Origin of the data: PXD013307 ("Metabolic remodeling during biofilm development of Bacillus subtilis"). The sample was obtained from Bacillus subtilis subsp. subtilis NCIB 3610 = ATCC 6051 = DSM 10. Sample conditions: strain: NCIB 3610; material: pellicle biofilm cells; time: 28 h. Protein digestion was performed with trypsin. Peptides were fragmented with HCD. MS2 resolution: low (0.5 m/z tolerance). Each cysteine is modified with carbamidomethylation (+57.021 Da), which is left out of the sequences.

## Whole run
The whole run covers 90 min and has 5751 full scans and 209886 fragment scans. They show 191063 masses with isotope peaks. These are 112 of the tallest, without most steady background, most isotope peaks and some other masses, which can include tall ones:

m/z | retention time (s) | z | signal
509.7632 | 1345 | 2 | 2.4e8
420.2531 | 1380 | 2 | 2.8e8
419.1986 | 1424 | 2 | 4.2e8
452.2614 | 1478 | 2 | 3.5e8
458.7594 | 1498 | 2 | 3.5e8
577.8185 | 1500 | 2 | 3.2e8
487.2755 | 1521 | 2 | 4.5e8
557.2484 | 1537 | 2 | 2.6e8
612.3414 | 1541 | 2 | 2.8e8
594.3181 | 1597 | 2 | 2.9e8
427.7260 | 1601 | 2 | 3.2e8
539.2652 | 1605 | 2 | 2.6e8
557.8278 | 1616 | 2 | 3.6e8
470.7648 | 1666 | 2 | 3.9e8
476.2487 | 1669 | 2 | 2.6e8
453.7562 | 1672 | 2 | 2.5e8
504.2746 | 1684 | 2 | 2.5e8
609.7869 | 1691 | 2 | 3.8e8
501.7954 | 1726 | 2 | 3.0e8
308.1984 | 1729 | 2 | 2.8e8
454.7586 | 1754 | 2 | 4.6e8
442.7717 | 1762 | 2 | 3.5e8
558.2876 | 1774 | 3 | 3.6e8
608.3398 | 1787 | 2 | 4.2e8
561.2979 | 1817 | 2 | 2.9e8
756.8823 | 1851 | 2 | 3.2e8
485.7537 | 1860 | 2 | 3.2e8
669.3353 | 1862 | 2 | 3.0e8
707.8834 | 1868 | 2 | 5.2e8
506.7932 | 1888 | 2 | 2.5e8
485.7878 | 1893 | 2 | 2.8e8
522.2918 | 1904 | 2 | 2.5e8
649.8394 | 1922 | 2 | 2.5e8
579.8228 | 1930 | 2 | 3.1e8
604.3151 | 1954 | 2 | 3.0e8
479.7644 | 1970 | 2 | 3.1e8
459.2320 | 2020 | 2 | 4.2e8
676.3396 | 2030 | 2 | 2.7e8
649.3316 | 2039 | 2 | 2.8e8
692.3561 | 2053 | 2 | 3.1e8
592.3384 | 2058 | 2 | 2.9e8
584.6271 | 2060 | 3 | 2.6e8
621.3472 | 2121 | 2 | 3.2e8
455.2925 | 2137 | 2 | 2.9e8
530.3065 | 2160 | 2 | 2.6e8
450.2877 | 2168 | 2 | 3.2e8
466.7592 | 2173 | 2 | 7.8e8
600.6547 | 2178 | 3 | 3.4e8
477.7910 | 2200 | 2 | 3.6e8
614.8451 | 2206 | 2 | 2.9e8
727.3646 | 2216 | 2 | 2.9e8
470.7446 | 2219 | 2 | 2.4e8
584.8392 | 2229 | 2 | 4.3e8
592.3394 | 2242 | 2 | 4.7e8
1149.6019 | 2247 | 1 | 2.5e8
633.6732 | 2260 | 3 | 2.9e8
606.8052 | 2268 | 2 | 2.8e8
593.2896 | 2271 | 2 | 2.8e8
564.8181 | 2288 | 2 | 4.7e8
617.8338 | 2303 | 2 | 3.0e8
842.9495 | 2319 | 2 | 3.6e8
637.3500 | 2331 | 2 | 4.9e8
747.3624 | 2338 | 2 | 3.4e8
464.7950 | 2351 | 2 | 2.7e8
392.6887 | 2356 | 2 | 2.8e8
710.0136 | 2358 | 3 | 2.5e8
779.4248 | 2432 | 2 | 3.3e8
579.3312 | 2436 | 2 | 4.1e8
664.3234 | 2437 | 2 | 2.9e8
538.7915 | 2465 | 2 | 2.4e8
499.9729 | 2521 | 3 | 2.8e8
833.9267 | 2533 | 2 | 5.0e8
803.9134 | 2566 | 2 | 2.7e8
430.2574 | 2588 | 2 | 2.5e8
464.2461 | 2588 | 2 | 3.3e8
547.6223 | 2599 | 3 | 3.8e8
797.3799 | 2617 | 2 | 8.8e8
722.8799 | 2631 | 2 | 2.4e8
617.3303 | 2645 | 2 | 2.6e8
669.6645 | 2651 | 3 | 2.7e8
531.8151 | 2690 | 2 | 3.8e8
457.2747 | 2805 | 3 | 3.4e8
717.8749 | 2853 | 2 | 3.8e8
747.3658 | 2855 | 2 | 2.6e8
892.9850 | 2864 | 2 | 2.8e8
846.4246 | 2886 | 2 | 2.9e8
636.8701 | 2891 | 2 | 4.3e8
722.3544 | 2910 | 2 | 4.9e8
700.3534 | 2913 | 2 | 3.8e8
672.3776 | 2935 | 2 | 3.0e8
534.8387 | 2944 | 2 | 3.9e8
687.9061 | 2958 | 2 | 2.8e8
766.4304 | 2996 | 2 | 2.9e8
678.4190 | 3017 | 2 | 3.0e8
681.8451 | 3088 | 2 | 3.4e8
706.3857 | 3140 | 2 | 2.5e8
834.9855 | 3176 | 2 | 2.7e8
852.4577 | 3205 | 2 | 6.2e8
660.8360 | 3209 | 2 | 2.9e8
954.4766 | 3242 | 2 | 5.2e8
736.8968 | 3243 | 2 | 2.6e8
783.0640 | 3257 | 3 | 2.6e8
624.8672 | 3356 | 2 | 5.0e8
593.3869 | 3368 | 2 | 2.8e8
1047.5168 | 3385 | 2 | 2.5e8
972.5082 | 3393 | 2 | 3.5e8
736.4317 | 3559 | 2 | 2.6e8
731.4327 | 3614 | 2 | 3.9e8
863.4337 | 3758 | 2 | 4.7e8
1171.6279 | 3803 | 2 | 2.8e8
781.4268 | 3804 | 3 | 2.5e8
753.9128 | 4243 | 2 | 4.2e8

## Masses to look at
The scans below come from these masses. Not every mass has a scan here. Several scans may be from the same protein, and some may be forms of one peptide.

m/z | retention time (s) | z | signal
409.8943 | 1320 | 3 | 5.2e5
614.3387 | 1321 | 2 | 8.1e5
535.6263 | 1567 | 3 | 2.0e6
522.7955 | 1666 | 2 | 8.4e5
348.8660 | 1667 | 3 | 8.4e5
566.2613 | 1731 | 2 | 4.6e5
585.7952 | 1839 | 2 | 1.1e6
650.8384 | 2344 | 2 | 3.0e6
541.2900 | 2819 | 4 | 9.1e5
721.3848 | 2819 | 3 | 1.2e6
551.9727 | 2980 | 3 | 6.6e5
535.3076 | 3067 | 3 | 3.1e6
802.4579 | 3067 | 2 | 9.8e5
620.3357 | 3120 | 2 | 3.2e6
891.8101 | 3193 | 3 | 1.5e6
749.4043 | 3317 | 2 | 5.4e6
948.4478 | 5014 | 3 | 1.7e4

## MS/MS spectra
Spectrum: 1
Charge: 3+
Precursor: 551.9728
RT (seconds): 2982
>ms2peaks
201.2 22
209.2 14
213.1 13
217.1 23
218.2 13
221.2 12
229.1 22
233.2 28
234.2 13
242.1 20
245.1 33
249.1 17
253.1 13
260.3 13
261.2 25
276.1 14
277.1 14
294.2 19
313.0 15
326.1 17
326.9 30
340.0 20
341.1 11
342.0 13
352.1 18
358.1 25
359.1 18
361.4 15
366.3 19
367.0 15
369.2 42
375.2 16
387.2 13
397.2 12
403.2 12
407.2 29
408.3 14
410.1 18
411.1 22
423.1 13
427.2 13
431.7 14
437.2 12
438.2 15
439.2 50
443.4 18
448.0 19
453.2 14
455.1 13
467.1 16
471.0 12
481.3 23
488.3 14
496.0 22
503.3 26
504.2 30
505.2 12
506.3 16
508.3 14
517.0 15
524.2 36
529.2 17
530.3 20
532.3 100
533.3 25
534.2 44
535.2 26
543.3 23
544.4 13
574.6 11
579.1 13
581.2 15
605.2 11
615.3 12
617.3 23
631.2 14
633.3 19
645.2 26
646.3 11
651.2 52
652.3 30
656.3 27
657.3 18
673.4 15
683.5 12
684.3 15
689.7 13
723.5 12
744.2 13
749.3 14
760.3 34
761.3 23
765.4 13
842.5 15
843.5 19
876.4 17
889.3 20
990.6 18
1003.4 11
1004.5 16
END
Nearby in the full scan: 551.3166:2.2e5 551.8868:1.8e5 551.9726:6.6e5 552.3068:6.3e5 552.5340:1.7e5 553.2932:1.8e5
Potential peptides:
#1 RIVYIDENPFLFK | 0.99
Source protein: SPbeta prophage-derived sublancin-168-processing and transport ATP-binding protein SunT (sunT, P68579)
Explained peaks:
a2	242.1
b2-NH3	253.1
y2-H2O	276.1
b3-NH3	352.1
b3	369.2
y3	407.2
b4	532.3
b4 13C	533.3
y5-H2O	633.3
y5	651.2
b6	760.3
y6	765.4
b7	889.3

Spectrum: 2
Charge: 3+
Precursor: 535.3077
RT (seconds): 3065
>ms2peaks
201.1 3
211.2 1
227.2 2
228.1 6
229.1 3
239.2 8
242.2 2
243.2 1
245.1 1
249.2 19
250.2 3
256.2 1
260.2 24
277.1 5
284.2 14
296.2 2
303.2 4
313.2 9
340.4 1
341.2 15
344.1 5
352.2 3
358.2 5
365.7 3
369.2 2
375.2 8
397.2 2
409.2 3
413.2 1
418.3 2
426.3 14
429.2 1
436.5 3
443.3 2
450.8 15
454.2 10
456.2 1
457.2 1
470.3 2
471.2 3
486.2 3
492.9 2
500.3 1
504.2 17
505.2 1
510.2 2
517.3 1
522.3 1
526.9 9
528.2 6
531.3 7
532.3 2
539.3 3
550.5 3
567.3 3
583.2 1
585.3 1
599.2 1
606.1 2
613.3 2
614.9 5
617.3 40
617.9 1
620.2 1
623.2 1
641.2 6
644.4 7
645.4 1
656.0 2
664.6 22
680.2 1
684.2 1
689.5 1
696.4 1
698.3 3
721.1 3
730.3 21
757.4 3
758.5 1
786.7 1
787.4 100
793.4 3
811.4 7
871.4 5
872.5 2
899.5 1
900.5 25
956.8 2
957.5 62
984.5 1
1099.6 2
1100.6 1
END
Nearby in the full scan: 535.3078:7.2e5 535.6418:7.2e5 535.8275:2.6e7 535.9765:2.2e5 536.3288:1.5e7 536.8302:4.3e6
Potential peptides:
#1 YIVEDINLILDRK | 0.90
Source protein: SPbeta prophage-derived sublancin-168-processing and transport ATP-binding protein SunT (sunT, P68579)
Explained peaks:
a2	249.2
b2	277.1
y2	303.2
y3	418.3
y7²⁺	436.5
y8²⁺	492.9
y4	531.3
y4 13C	532.3
y9²⁺	550.5
y10²⁺	614.9
y5	644.4
y5 13C	645.4
y11²⁺	664.6
y6	757.4
y6 13C	758.5
y7	871.4
y7 13C	872.5
y9	1099.6
y9 13C	1100.6

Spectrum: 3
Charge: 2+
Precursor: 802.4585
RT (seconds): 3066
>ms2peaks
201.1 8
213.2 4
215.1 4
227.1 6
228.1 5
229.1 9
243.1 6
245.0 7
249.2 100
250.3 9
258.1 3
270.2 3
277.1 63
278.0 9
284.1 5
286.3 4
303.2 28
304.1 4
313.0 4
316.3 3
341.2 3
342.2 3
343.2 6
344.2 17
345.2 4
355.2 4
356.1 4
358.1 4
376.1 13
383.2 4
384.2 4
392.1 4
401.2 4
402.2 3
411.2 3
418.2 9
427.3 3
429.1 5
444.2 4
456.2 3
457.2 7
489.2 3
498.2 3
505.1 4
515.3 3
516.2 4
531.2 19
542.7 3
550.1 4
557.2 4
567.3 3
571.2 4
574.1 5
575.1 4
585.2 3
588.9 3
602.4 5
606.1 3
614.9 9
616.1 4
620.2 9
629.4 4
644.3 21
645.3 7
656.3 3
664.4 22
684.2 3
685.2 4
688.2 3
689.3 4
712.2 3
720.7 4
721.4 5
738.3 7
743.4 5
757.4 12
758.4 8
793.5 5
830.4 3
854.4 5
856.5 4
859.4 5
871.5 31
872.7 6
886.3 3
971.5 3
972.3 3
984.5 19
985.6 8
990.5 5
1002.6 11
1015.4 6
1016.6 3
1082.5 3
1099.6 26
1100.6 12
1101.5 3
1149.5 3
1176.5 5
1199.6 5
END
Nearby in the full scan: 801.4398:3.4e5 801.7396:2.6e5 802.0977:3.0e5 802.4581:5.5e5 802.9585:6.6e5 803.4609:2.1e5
The same neutral mass as scan 2, at another charge and at about the same time. Recurring here: that scan's y3, y4, y5, y6, y7, y9, y10²⁺ and y11²⁺.
Potential peptides:
#1 YIVEDINLILDRK | 0.99
Source protein: SPbeta prophage-derived sublancin-168-processing and transport ATP-binding protein SunT (sunT, P68579)
Explained peaks:
a2	249.2
b2	277.1
y2	303.2
b3-H2O	358.1
b3	376.1
y3	418.2
b4	505.1
y4	531.2
y10²⁺	614.9
b5	620.2
y5	644.3
y5 13C	645.3
y11²⁺	664.4
y6	757.4
b7-NH3	830.4
y7	871.5
y8	984.5
y8 13C	985.6
y9	1099.6
y9 13C	1100.6

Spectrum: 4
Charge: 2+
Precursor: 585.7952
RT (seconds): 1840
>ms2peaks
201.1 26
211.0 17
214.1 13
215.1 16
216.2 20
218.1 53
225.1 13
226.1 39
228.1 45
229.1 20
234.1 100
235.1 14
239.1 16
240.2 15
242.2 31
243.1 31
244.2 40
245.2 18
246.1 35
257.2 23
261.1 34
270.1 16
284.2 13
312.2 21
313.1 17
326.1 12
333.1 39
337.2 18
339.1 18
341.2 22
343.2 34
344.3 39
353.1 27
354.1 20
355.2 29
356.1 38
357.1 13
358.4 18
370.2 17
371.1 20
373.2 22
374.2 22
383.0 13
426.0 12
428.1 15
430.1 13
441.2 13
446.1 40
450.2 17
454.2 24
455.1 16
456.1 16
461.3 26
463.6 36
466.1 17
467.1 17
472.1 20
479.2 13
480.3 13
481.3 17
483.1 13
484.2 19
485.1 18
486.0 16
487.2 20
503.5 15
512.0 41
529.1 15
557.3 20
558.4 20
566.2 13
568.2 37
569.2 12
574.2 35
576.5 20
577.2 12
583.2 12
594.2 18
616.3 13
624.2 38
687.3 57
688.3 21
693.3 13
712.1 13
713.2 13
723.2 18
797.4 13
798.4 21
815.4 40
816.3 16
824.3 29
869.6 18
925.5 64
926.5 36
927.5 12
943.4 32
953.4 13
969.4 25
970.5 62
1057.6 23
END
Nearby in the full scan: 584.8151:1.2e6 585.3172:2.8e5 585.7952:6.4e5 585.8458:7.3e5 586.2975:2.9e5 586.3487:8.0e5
Potential peptides:
#1 NMTTVYSLNK | 0.99
Source protein: SPbeta prophage-derived sublancin-168-processing and transport ATP-binding protein SunT (sunT, P68579)
Explained peaks:
a2	218.1
b2-H2O	228.1
b2	246.1
y2	261.1
b4-H2O	430.1
y4	461.3
y8²⁺	463.6
b5-H2O or y9²⁺	529.1
y5	624.2
b6-NH3	693.3
y6	723.2
b7	797.4
y7	824.3
y8	925.5
y8 13C	926.5

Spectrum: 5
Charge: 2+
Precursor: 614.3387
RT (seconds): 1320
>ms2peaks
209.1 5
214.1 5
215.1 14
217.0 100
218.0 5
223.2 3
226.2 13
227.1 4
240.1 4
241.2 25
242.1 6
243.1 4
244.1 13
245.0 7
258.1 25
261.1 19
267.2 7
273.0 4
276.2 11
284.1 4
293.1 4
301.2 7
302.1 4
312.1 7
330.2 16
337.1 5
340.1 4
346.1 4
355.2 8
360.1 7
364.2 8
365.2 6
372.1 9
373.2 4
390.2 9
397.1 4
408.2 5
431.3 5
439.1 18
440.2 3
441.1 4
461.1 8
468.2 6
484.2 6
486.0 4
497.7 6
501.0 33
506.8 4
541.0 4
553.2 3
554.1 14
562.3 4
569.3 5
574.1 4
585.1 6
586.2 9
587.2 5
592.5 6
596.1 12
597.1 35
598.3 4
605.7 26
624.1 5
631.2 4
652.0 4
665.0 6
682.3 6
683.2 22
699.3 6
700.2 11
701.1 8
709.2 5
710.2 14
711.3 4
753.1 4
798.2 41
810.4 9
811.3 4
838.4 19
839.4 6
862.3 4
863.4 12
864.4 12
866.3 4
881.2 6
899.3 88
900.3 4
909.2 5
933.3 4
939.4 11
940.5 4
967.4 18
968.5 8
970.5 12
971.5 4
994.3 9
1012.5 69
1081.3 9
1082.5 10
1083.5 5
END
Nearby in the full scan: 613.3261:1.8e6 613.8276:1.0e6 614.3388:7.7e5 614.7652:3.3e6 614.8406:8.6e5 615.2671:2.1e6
Potential peptides:
#1 TRPLELQENK | 0.99
Source protein: SPbeta prophage-derived sublancin-168-processing and transport ATP-binding protein SunT (sunT, P68579)
Explained peaks:
b2-H2O	240.1
b2-NH3	241.2
y2-NH3	244.1
b2	258.1
y2	261.1
b3-H2O	337.1
b3	355.2
y3-H2O	372.1
y3	390.2
b4	468.2
a5	569.3
b5	597.1
b5 13C	598.3
y5	631.2
a6	682.3
b6	710.2
b6 13C	711.3
a7	810.4
b7	838.4
b7 13C	839.4
a8	939.4
b8	967.4
b8 13C	968.5
y8	970.5
y8 13C	971.5
b9	1081.3

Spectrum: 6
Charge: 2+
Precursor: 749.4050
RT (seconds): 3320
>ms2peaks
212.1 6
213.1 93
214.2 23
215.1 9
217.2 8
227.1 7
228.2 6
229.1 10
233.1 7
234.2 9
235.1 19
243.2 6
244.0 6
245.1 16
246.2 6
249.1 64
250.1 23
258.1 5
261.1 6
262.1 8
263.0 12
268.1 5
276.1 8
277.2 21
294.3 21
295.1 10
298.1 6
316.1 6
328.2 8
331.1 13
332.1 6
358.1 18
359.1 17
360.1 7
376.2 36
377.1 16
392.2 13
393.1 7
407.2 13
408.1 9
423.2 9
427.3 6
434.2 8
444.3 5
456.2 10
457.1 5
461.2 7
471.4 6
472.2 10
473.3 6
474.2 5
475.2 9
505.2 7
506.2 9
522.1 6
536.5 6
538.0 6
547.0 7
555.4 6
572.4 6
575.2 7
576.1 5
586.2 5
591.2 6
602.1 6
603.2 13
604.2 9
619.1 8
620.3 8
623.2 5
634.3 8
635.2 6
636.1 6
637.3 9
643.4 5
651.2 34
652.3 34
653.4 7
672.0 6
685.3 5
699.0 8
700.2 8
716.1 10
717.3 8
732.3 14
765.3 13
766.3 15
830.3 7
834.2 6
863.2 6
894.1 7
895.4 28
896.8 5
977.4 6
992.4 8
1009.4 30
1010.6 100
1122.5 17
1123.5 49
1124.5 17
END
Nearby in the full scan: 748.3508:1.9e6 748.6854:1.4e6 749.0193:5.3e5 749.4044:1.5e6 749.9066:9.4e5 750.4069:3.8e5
Compared with scan 1, this peptide measures about 156.10 Da lighter. The peaks in common include that scan's y3, y5 and y6. Moved by the same mass: scan 1's b3 to 213.1 (b2 here), b4 to 376.2 (b3 here).
Potential peptides:
#1 IVYIDENPFLFK | 0.99
Source protein: SPbeta prophage-derived sublancin-168-processing and transport ATP-binding protein SunT (sunT, P68579)
Explained peaks:
b2	213.1
y2-H2O	276.1
y2-NH3	277.2
y2	294.3
b3-H2O	358.1
b3	376.2
y3	407.2
a4	461.2
b4-H2O	471.4
y8²⁺	505.2
y5	651.2
y6	765.3
b7-NH3	830.3
y8-NH3	992.4
y8	1009.4
y9	1122.5

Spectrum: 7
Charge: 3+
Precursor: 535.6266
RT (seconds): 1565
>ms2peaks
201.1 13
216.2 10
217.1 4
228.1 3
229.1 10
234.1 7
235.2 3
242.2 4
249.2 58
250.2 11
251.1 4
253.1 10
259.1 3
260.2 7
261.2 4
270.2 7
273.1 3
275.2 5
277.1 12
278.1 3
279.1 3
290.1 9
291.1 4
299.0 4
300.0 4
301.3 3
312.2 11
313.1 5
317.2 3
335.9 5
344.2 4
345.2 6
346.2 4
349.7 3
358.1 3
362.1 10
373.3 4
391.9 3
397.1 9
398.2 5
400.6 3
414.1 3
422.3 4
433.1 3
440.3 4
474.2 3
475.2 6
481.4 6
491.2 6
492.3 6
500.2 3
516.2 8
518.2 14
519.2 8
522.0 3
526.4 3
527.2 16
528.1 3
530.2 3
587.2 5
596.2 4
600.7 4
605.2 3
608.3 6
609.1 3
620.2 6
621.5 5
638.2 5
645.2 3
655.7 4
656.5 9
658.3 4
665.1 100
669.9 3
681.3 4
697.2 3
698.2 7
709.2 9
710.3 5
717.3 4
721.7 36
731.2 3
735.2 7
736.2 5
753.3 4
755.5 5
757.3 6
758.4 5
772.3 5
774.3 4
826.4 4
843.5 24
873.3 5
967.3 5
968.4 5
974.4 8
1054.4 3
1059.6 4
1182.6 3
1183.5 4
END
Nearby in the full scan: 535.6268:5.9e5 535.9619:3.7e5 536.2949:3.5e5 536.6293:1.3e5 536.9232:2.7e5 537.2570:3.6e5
Potential peptides:
#1 M[Oxidation]M[Oxidation]KKPNAIIRNEK | 0.65
Source protein: Type II methyltransferase M.BsuBI (hsdBM, P33563), if the peptide is right
Explained peaks:
b6-H2O³⁺ or b6-NH3³⁺	249.2
b2-H2O	277.1
b11²⁺	665.1
b12-NH3²⁺	721.7
y7	843.5
b9	1059.6

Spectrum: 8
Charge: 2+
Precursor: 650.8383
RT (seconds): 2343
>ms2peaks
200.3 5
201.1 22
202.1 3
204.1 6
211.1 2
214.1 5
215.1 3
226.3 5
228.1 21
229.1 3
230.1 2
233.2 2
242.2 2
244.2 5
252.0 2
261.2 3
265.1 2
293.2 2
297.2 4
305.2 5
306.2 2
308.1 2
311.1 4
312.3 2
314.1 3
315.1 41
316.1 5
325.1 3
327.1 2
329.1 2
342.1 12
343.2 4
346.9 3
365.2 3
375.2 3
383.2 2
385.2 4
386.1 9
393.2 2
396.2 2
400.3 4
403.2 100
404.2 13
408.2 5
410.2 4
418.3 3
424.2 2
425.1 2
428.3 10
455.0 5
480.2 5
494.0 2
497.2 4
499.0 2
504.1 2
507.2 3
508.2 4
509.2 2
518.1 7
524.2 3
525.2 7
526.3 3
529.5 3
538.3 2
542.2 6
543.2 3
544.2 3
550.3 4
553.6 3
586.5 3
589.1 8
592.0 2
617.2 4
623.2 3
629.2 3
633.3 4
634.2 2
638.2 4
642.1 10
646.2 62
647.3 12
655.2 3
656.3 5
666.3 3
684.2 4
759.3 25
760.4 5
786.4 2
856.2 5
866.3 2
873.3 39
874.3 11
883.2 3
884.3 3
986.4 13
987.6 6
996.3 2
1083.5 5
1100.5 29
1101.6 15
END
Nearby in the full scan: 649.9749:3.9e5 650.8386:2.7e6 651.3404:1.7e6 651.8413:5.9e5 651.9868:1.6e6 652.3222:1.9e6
Potential peptides:
#1 TVNLNIGADPMR | 0.99
Source protein: SPbeta prophage-derived sublancin-168-processing and transport ATP-binding protein SunT (sunT, P68579)
Explained peaks:
b2	201.1
b3	315.1
y3-H2O	385.2
y3-NH3	386.1
a4	400.3
y3	403.2
y3 13C	404.2
b4-H2O	410.2
b4	428.3
y4	518.1
b5-H2O	524.2
b5-NH3	525.2
b5-NH3 13C	526.3
b5	542.2
b5 13C	543.2
y5	589.1
y6-NH3	629.2
y6	646.2
y6 13C	647.3
y7	759.3
y7 13C	760.4
y8	873.3
y8 13C	874.3
y9	986.4
y9 13C	987.6
y10-NH3	1083.5
y10	1100.5
y10 13C	1101.6

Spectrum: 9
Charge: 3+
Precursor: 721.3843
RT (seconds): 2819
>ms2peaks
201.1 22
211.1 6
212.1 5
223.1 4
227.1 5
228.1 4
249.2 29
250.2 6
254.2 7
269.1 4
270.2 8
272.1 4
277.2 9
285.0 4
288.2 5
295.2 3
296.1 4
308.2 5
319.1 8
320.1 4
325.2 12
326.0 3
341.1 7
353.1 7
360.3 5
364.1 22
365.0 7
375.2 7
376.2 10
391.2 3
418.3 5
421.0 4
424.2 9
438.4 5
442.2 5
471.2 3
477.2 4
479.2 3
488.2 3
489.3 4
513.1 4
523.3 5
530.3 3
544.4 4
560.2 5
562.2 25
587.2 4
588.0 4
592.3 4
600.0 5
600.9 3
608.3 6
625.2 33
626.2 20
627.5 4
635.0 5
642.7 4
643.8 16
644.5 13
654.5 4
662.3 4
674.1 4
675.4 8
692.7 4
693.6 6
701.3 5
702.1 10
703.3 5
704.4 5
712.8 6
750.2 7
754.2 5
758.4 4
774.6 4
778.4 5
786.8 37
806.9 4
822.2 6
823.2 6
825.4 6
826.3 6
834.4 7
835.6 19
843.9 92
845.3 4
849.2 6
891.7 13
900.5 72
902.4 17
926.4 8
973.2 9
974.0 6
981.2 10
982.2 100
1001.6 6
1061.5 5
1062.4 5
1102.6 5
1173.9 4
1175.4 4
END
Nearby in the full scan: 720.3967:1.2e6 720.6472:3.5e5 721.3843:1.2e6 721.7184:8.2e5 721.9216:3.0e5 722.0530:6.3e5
Potential peptides:
#1 SIYLNGLDINRYDHLSIR | 0.99
Source protein: SPbeta prophage-derived sublancin-168-processing and transport ATP-binding protein SunT (sunT, P68579)
Explained peaks:
b2	201.1
y2	288.2
b3	364.1
b3 13C	365.0
y3	375.2
b4	477.2
y4	488.2
y5	625.2
y10²⁺	643.8
y13²⁺	786.8
y14²⁺	843.9
y15²⁺	900.5
y16²⁺	981.2

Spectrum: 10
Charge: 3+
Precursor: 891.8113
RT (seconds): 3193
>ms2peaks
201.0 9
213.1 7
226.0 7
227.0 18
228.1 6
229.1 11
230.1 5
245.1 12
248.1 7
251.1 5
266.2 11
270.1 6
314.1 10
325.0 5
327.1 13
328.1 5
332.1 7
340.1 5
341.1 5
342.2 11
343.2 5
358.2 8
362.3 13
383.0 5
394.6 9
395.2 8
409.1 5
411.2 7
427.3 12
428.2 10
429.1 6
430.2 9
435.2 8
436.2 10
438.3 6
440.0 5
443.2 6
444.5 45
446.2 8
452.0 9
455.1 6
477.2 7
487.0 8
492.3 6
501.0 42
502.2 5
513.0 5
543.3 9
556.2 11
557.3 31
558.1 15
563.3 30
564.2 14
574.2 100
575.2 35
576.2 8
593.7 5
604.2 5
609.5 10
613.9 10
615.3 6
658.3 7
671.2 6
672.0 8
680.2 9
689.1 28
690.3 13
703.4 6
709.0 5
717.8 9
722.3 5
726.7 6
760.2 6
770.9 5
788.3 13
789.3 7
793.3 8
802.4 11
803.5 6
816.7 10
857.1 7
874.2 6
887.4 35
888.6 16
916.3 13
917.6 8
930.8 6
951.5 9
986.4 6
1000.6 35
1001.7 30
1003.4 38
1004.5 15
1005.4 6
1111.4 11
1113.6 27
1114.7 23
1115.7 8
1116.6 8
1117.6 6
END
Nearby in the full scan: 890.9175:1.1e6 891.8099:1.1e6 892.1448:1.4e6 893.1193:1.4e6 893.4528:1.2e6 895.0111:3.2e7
Potential peptides:
#1 AILHQPQVLILDESLSNIDPDNTK | 0.99
Source protein: SPbeta prophage-derived sublancin-168-processing and transport ATP-binding protein SunT (sunT, P68579)
Explained peaks:
y2	248.1
a3	270.1
y3	362.3
b7²⁺	394.6
b4	435.2
b8²⁺	444.5
y4	477.2
b9²⁺	501.0
y5-H2O	556.2
b10²⁺	557.3
b5	563.3
b5 13C	564.2
y5	574.2
y5 13C	575.2
b11²⁺	613.9
y6	689.1
y6 13C	690.3
b7	788.3
b7 13C	789.3
y7	802.4
y7 13C	803.5
b8	887.4
b8 13C	888.6
y8	916.3
y9-NH3	986.4
b9	1000.6
y9	1003.4
y9 13C	1004.5
b10	1113.6
b10 13C	1114.7

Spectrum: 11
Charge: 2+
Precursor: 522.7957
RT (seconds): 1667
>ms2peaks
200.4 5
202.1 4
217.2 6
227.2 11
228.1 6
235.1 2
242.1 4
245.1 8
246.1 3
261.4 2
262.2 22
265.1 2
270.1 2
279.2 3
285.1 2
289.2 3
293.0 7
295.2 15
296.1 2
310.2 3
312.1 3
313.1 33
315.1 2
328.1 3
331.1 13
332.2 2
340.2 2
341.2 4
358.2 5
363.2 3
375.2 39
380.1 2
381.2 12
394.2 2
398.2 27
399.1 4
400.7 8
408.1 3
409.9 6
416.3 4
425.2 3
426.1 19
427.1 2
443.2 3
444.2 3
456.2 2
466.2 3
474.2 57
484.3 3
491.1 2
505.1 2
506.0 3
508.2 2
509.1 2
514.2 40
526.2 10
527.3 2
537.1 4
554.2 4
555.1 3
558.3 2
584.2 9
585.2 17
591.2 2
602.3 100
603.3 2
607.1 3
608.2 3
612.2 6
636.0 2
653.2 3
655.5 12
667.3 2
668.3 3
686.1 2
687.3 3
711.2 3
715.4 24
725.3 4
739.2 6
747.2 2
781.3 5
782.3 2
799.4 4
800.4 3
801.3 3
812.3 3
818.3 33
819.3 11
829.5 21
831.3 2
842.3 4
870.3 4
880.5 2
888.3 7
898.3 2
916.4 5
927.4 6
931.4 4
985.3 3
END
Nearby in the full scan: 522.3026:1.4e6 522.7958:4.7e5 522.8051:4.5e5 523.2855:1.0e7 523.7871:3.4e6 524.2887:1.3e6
Potential peptides:
#1 LIYETLHR | 0.99
Source protein: SPbeta prophage-derived sublancin-168-processing and transport ATP-binding protein SunT (sunT, P68579)
Explained peaks:
b2	227.2
y2-NH3	295.2
y2	312.1
y3	425.2
precursor-H2O²⁺	514.2
y4	526.2
y4 13C	527.3
b5-H2O	602.3
b5-H2O 13C	603.3
y5	655.5
b6-H2O	715.4
y6	818.3
y6 13C	819.3
y7	931.4

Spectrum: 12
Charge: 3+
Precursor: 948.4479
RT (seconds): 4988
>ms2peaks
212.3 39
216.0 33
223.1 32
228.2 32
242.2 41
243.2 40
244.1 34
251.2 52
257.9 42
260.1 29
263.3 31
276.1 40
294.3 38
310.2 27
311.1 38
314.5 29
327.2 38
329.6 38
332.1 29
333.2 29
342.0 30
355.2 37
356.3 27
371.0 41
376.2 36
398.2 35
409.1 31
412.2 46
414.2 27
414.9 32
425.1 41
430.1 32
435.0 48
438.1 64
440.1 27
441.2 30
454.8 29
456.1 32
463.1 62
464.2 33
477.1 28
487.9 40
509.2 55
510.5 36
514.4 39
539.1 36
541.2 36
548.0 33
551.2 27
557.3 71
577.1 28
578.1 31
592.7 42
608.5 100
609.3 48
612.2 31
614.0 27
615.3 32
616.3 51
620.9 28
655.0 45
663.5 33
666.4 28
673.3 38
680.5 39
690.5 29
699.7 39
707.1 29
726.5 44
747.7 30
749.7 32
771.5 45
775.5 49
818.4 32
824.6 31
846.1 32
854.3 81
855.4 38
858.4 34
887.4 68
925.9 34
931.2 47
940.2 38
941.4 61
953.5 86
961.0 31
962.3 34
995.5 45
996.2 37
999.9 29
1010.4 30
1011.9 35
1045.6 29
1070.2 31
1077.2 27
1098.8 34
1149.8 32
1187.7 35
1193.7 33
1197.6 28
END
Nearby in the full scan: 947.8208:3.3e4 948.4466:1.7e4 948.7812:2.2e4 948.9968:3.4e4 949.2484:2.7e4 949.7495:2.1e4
Potential peptides: no reliable match

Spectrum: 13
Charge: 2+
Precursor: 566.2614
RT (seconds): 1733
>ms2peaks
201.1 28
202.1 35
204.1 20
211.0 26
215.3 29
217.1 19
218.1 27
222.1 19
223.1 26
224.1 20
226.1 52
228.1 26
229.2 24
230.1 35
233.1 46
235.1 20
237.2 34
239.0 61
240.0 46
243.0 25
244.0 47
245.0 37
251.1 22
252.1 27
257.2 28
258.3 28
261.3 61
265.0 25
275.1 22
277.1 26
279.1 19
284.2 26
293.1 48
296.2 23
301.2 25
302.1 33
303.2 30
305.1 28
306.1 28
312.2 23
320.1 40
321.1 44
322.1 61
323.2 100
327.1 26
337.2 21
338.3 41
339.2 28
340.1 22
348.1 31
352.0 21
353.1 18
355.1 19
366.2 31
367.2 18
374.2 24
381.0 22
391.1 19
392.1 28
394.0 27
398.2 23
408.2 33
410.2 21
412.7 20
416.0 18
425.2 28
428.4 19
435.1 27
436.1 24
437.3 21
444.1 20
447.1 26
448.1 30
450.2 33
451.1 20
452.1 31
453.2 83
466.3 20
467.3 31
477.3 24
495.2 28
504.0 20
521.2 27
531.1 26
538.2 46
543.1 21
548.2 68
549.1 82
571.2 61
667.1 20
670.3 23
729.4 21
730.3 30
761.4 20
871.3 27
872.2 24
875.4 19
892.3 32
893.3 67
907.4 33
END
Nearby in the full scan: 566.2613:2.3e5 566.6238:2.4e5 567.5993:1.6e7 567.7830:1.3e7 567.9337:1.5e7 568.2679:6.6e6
Potential peptides:
#1 EMSNVYFNK | 0.90
Source protein: SPbeta prophage-derived sublancin-168-processing and transport ATP-binding protein SunT (sunT, P68579)
Explained peaks:
a2	233.1
y2 or b2	261.3
a3	320.1
b3	348.1
y3	408.2
y4	571.2
y5	670.3
b7 or y7	871.3

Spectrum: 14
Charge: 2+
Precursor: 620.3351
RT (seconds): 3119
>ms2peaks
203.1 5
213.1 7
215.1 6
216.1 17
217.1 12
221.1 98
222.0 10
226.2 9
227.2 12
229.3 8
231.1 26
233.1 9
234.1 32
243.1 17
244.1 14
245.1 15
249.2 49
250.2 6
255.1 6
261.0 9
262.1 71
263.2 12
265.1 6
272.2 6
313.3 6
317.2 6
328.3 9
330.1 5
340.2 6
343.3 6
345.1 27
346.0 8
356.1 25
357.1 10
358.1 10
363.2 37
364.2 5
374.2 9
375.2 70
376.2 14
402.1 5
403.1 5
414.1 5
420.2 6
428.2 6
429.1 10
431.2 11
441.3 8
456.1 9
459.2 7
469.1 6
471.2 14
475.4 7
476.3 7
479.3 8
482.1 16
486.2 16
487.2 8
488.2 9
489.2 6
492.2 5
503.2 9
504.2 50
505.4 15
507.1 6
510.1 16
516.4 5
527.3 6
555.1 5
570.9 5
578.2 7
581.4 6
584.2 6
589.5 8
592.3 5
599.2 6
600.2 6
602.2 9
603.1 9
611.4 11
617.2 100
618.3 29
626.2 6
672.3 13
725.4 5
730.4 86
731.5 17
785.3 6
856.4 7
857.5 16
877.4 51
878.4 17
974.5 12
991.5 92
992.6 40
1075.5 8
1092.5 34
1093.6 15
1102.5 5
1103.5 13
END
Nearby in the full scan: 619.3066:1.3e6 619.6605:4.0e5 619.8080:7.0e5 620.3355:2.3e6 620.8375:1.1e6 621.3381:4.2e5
Potential peptides:
#1 FTNFILEIDK | 0.99
Source protein: SPbeta prophage-derived sublancin-168-processing and transport ATP-binding protein SunT (sunT, P68579)
Explained peaks:
a2	221.1
b2-H2O	231.1
y2-NH3	245.1
b2	249.2
y2	262.1
b3-H2O	345.1
b3	363.2
b3 13C	364.2
y3	375.2
y3 13C	376.2
a4	482.1
y4-H2O	486.2
b4-H2O	492.2
y4	504.2
y4 13C	505.4
b4	510.1
y5-NH3	600.2
precursor-H2O²⁺	611.4
y5	617.2
y5 13C	618.3
y6	730.4
y6 13C	731.5
y7	877.4
y7 13C	878.4
y8-NH3	974.5
y8	991.5
y8 13C	992.6
y9	1092.5
y9 13C	1093.6

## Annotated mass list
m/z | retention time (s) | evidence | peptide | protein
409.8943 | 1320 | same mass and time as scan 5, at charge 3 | TRPLELQENK | sunT
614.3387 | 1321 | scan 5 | TRPLELQENK | sunT
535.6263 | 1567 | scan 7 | M[Oxidation]M[Oxidation]KKPNAIIRNEK (uncertain) | hsdBM, if the peptide is right
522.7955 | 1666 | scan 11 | LIYETLHR | sunT
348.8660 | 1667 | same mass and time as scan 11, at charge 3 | LIYETLHR | sunT
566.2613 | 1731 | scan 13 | EMSNVYFNK | sunT
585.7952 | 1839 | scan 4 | NMTTVYSLNK | sunT
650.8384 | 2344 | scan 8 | TVNLNIGADPMR | sunT
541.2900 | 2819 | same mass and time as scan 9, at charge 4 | SIYLNGLDINRYDHLSIR | sunT
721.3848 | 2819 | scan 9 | SIYLNGLDINRYDHLSIR | sunT
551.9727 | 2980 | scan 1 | RIVYIDENPFLFK | sunT
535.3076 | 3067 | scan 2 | YIVEDINLILDRK | sunT
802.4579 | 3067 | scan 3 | YIVEDINLILDRK | sunT
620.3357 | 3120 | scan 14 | FTNFILEIDK | sunT
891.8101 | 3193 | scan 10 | AILHQPQVLILDESLSNIDPDNTK | sunT
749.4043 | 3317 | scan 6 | IVYIDENPFLFK | sunT
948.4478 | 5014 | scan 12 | no label | -

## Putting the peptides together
- Scans 1, 2, 3, 4, 5, 6, 8, 9, 10, 11, 13 and 14: 11 peptides of SPbeta prophage-derived sublancin-168-processing and transport ATP-binding protein SunT (sunT, P68579). These scans cover residues 65-74, 131-140, 240-248, 353-362, 485-509, 539-556, 558-570 and 632-663 of its 705 residues.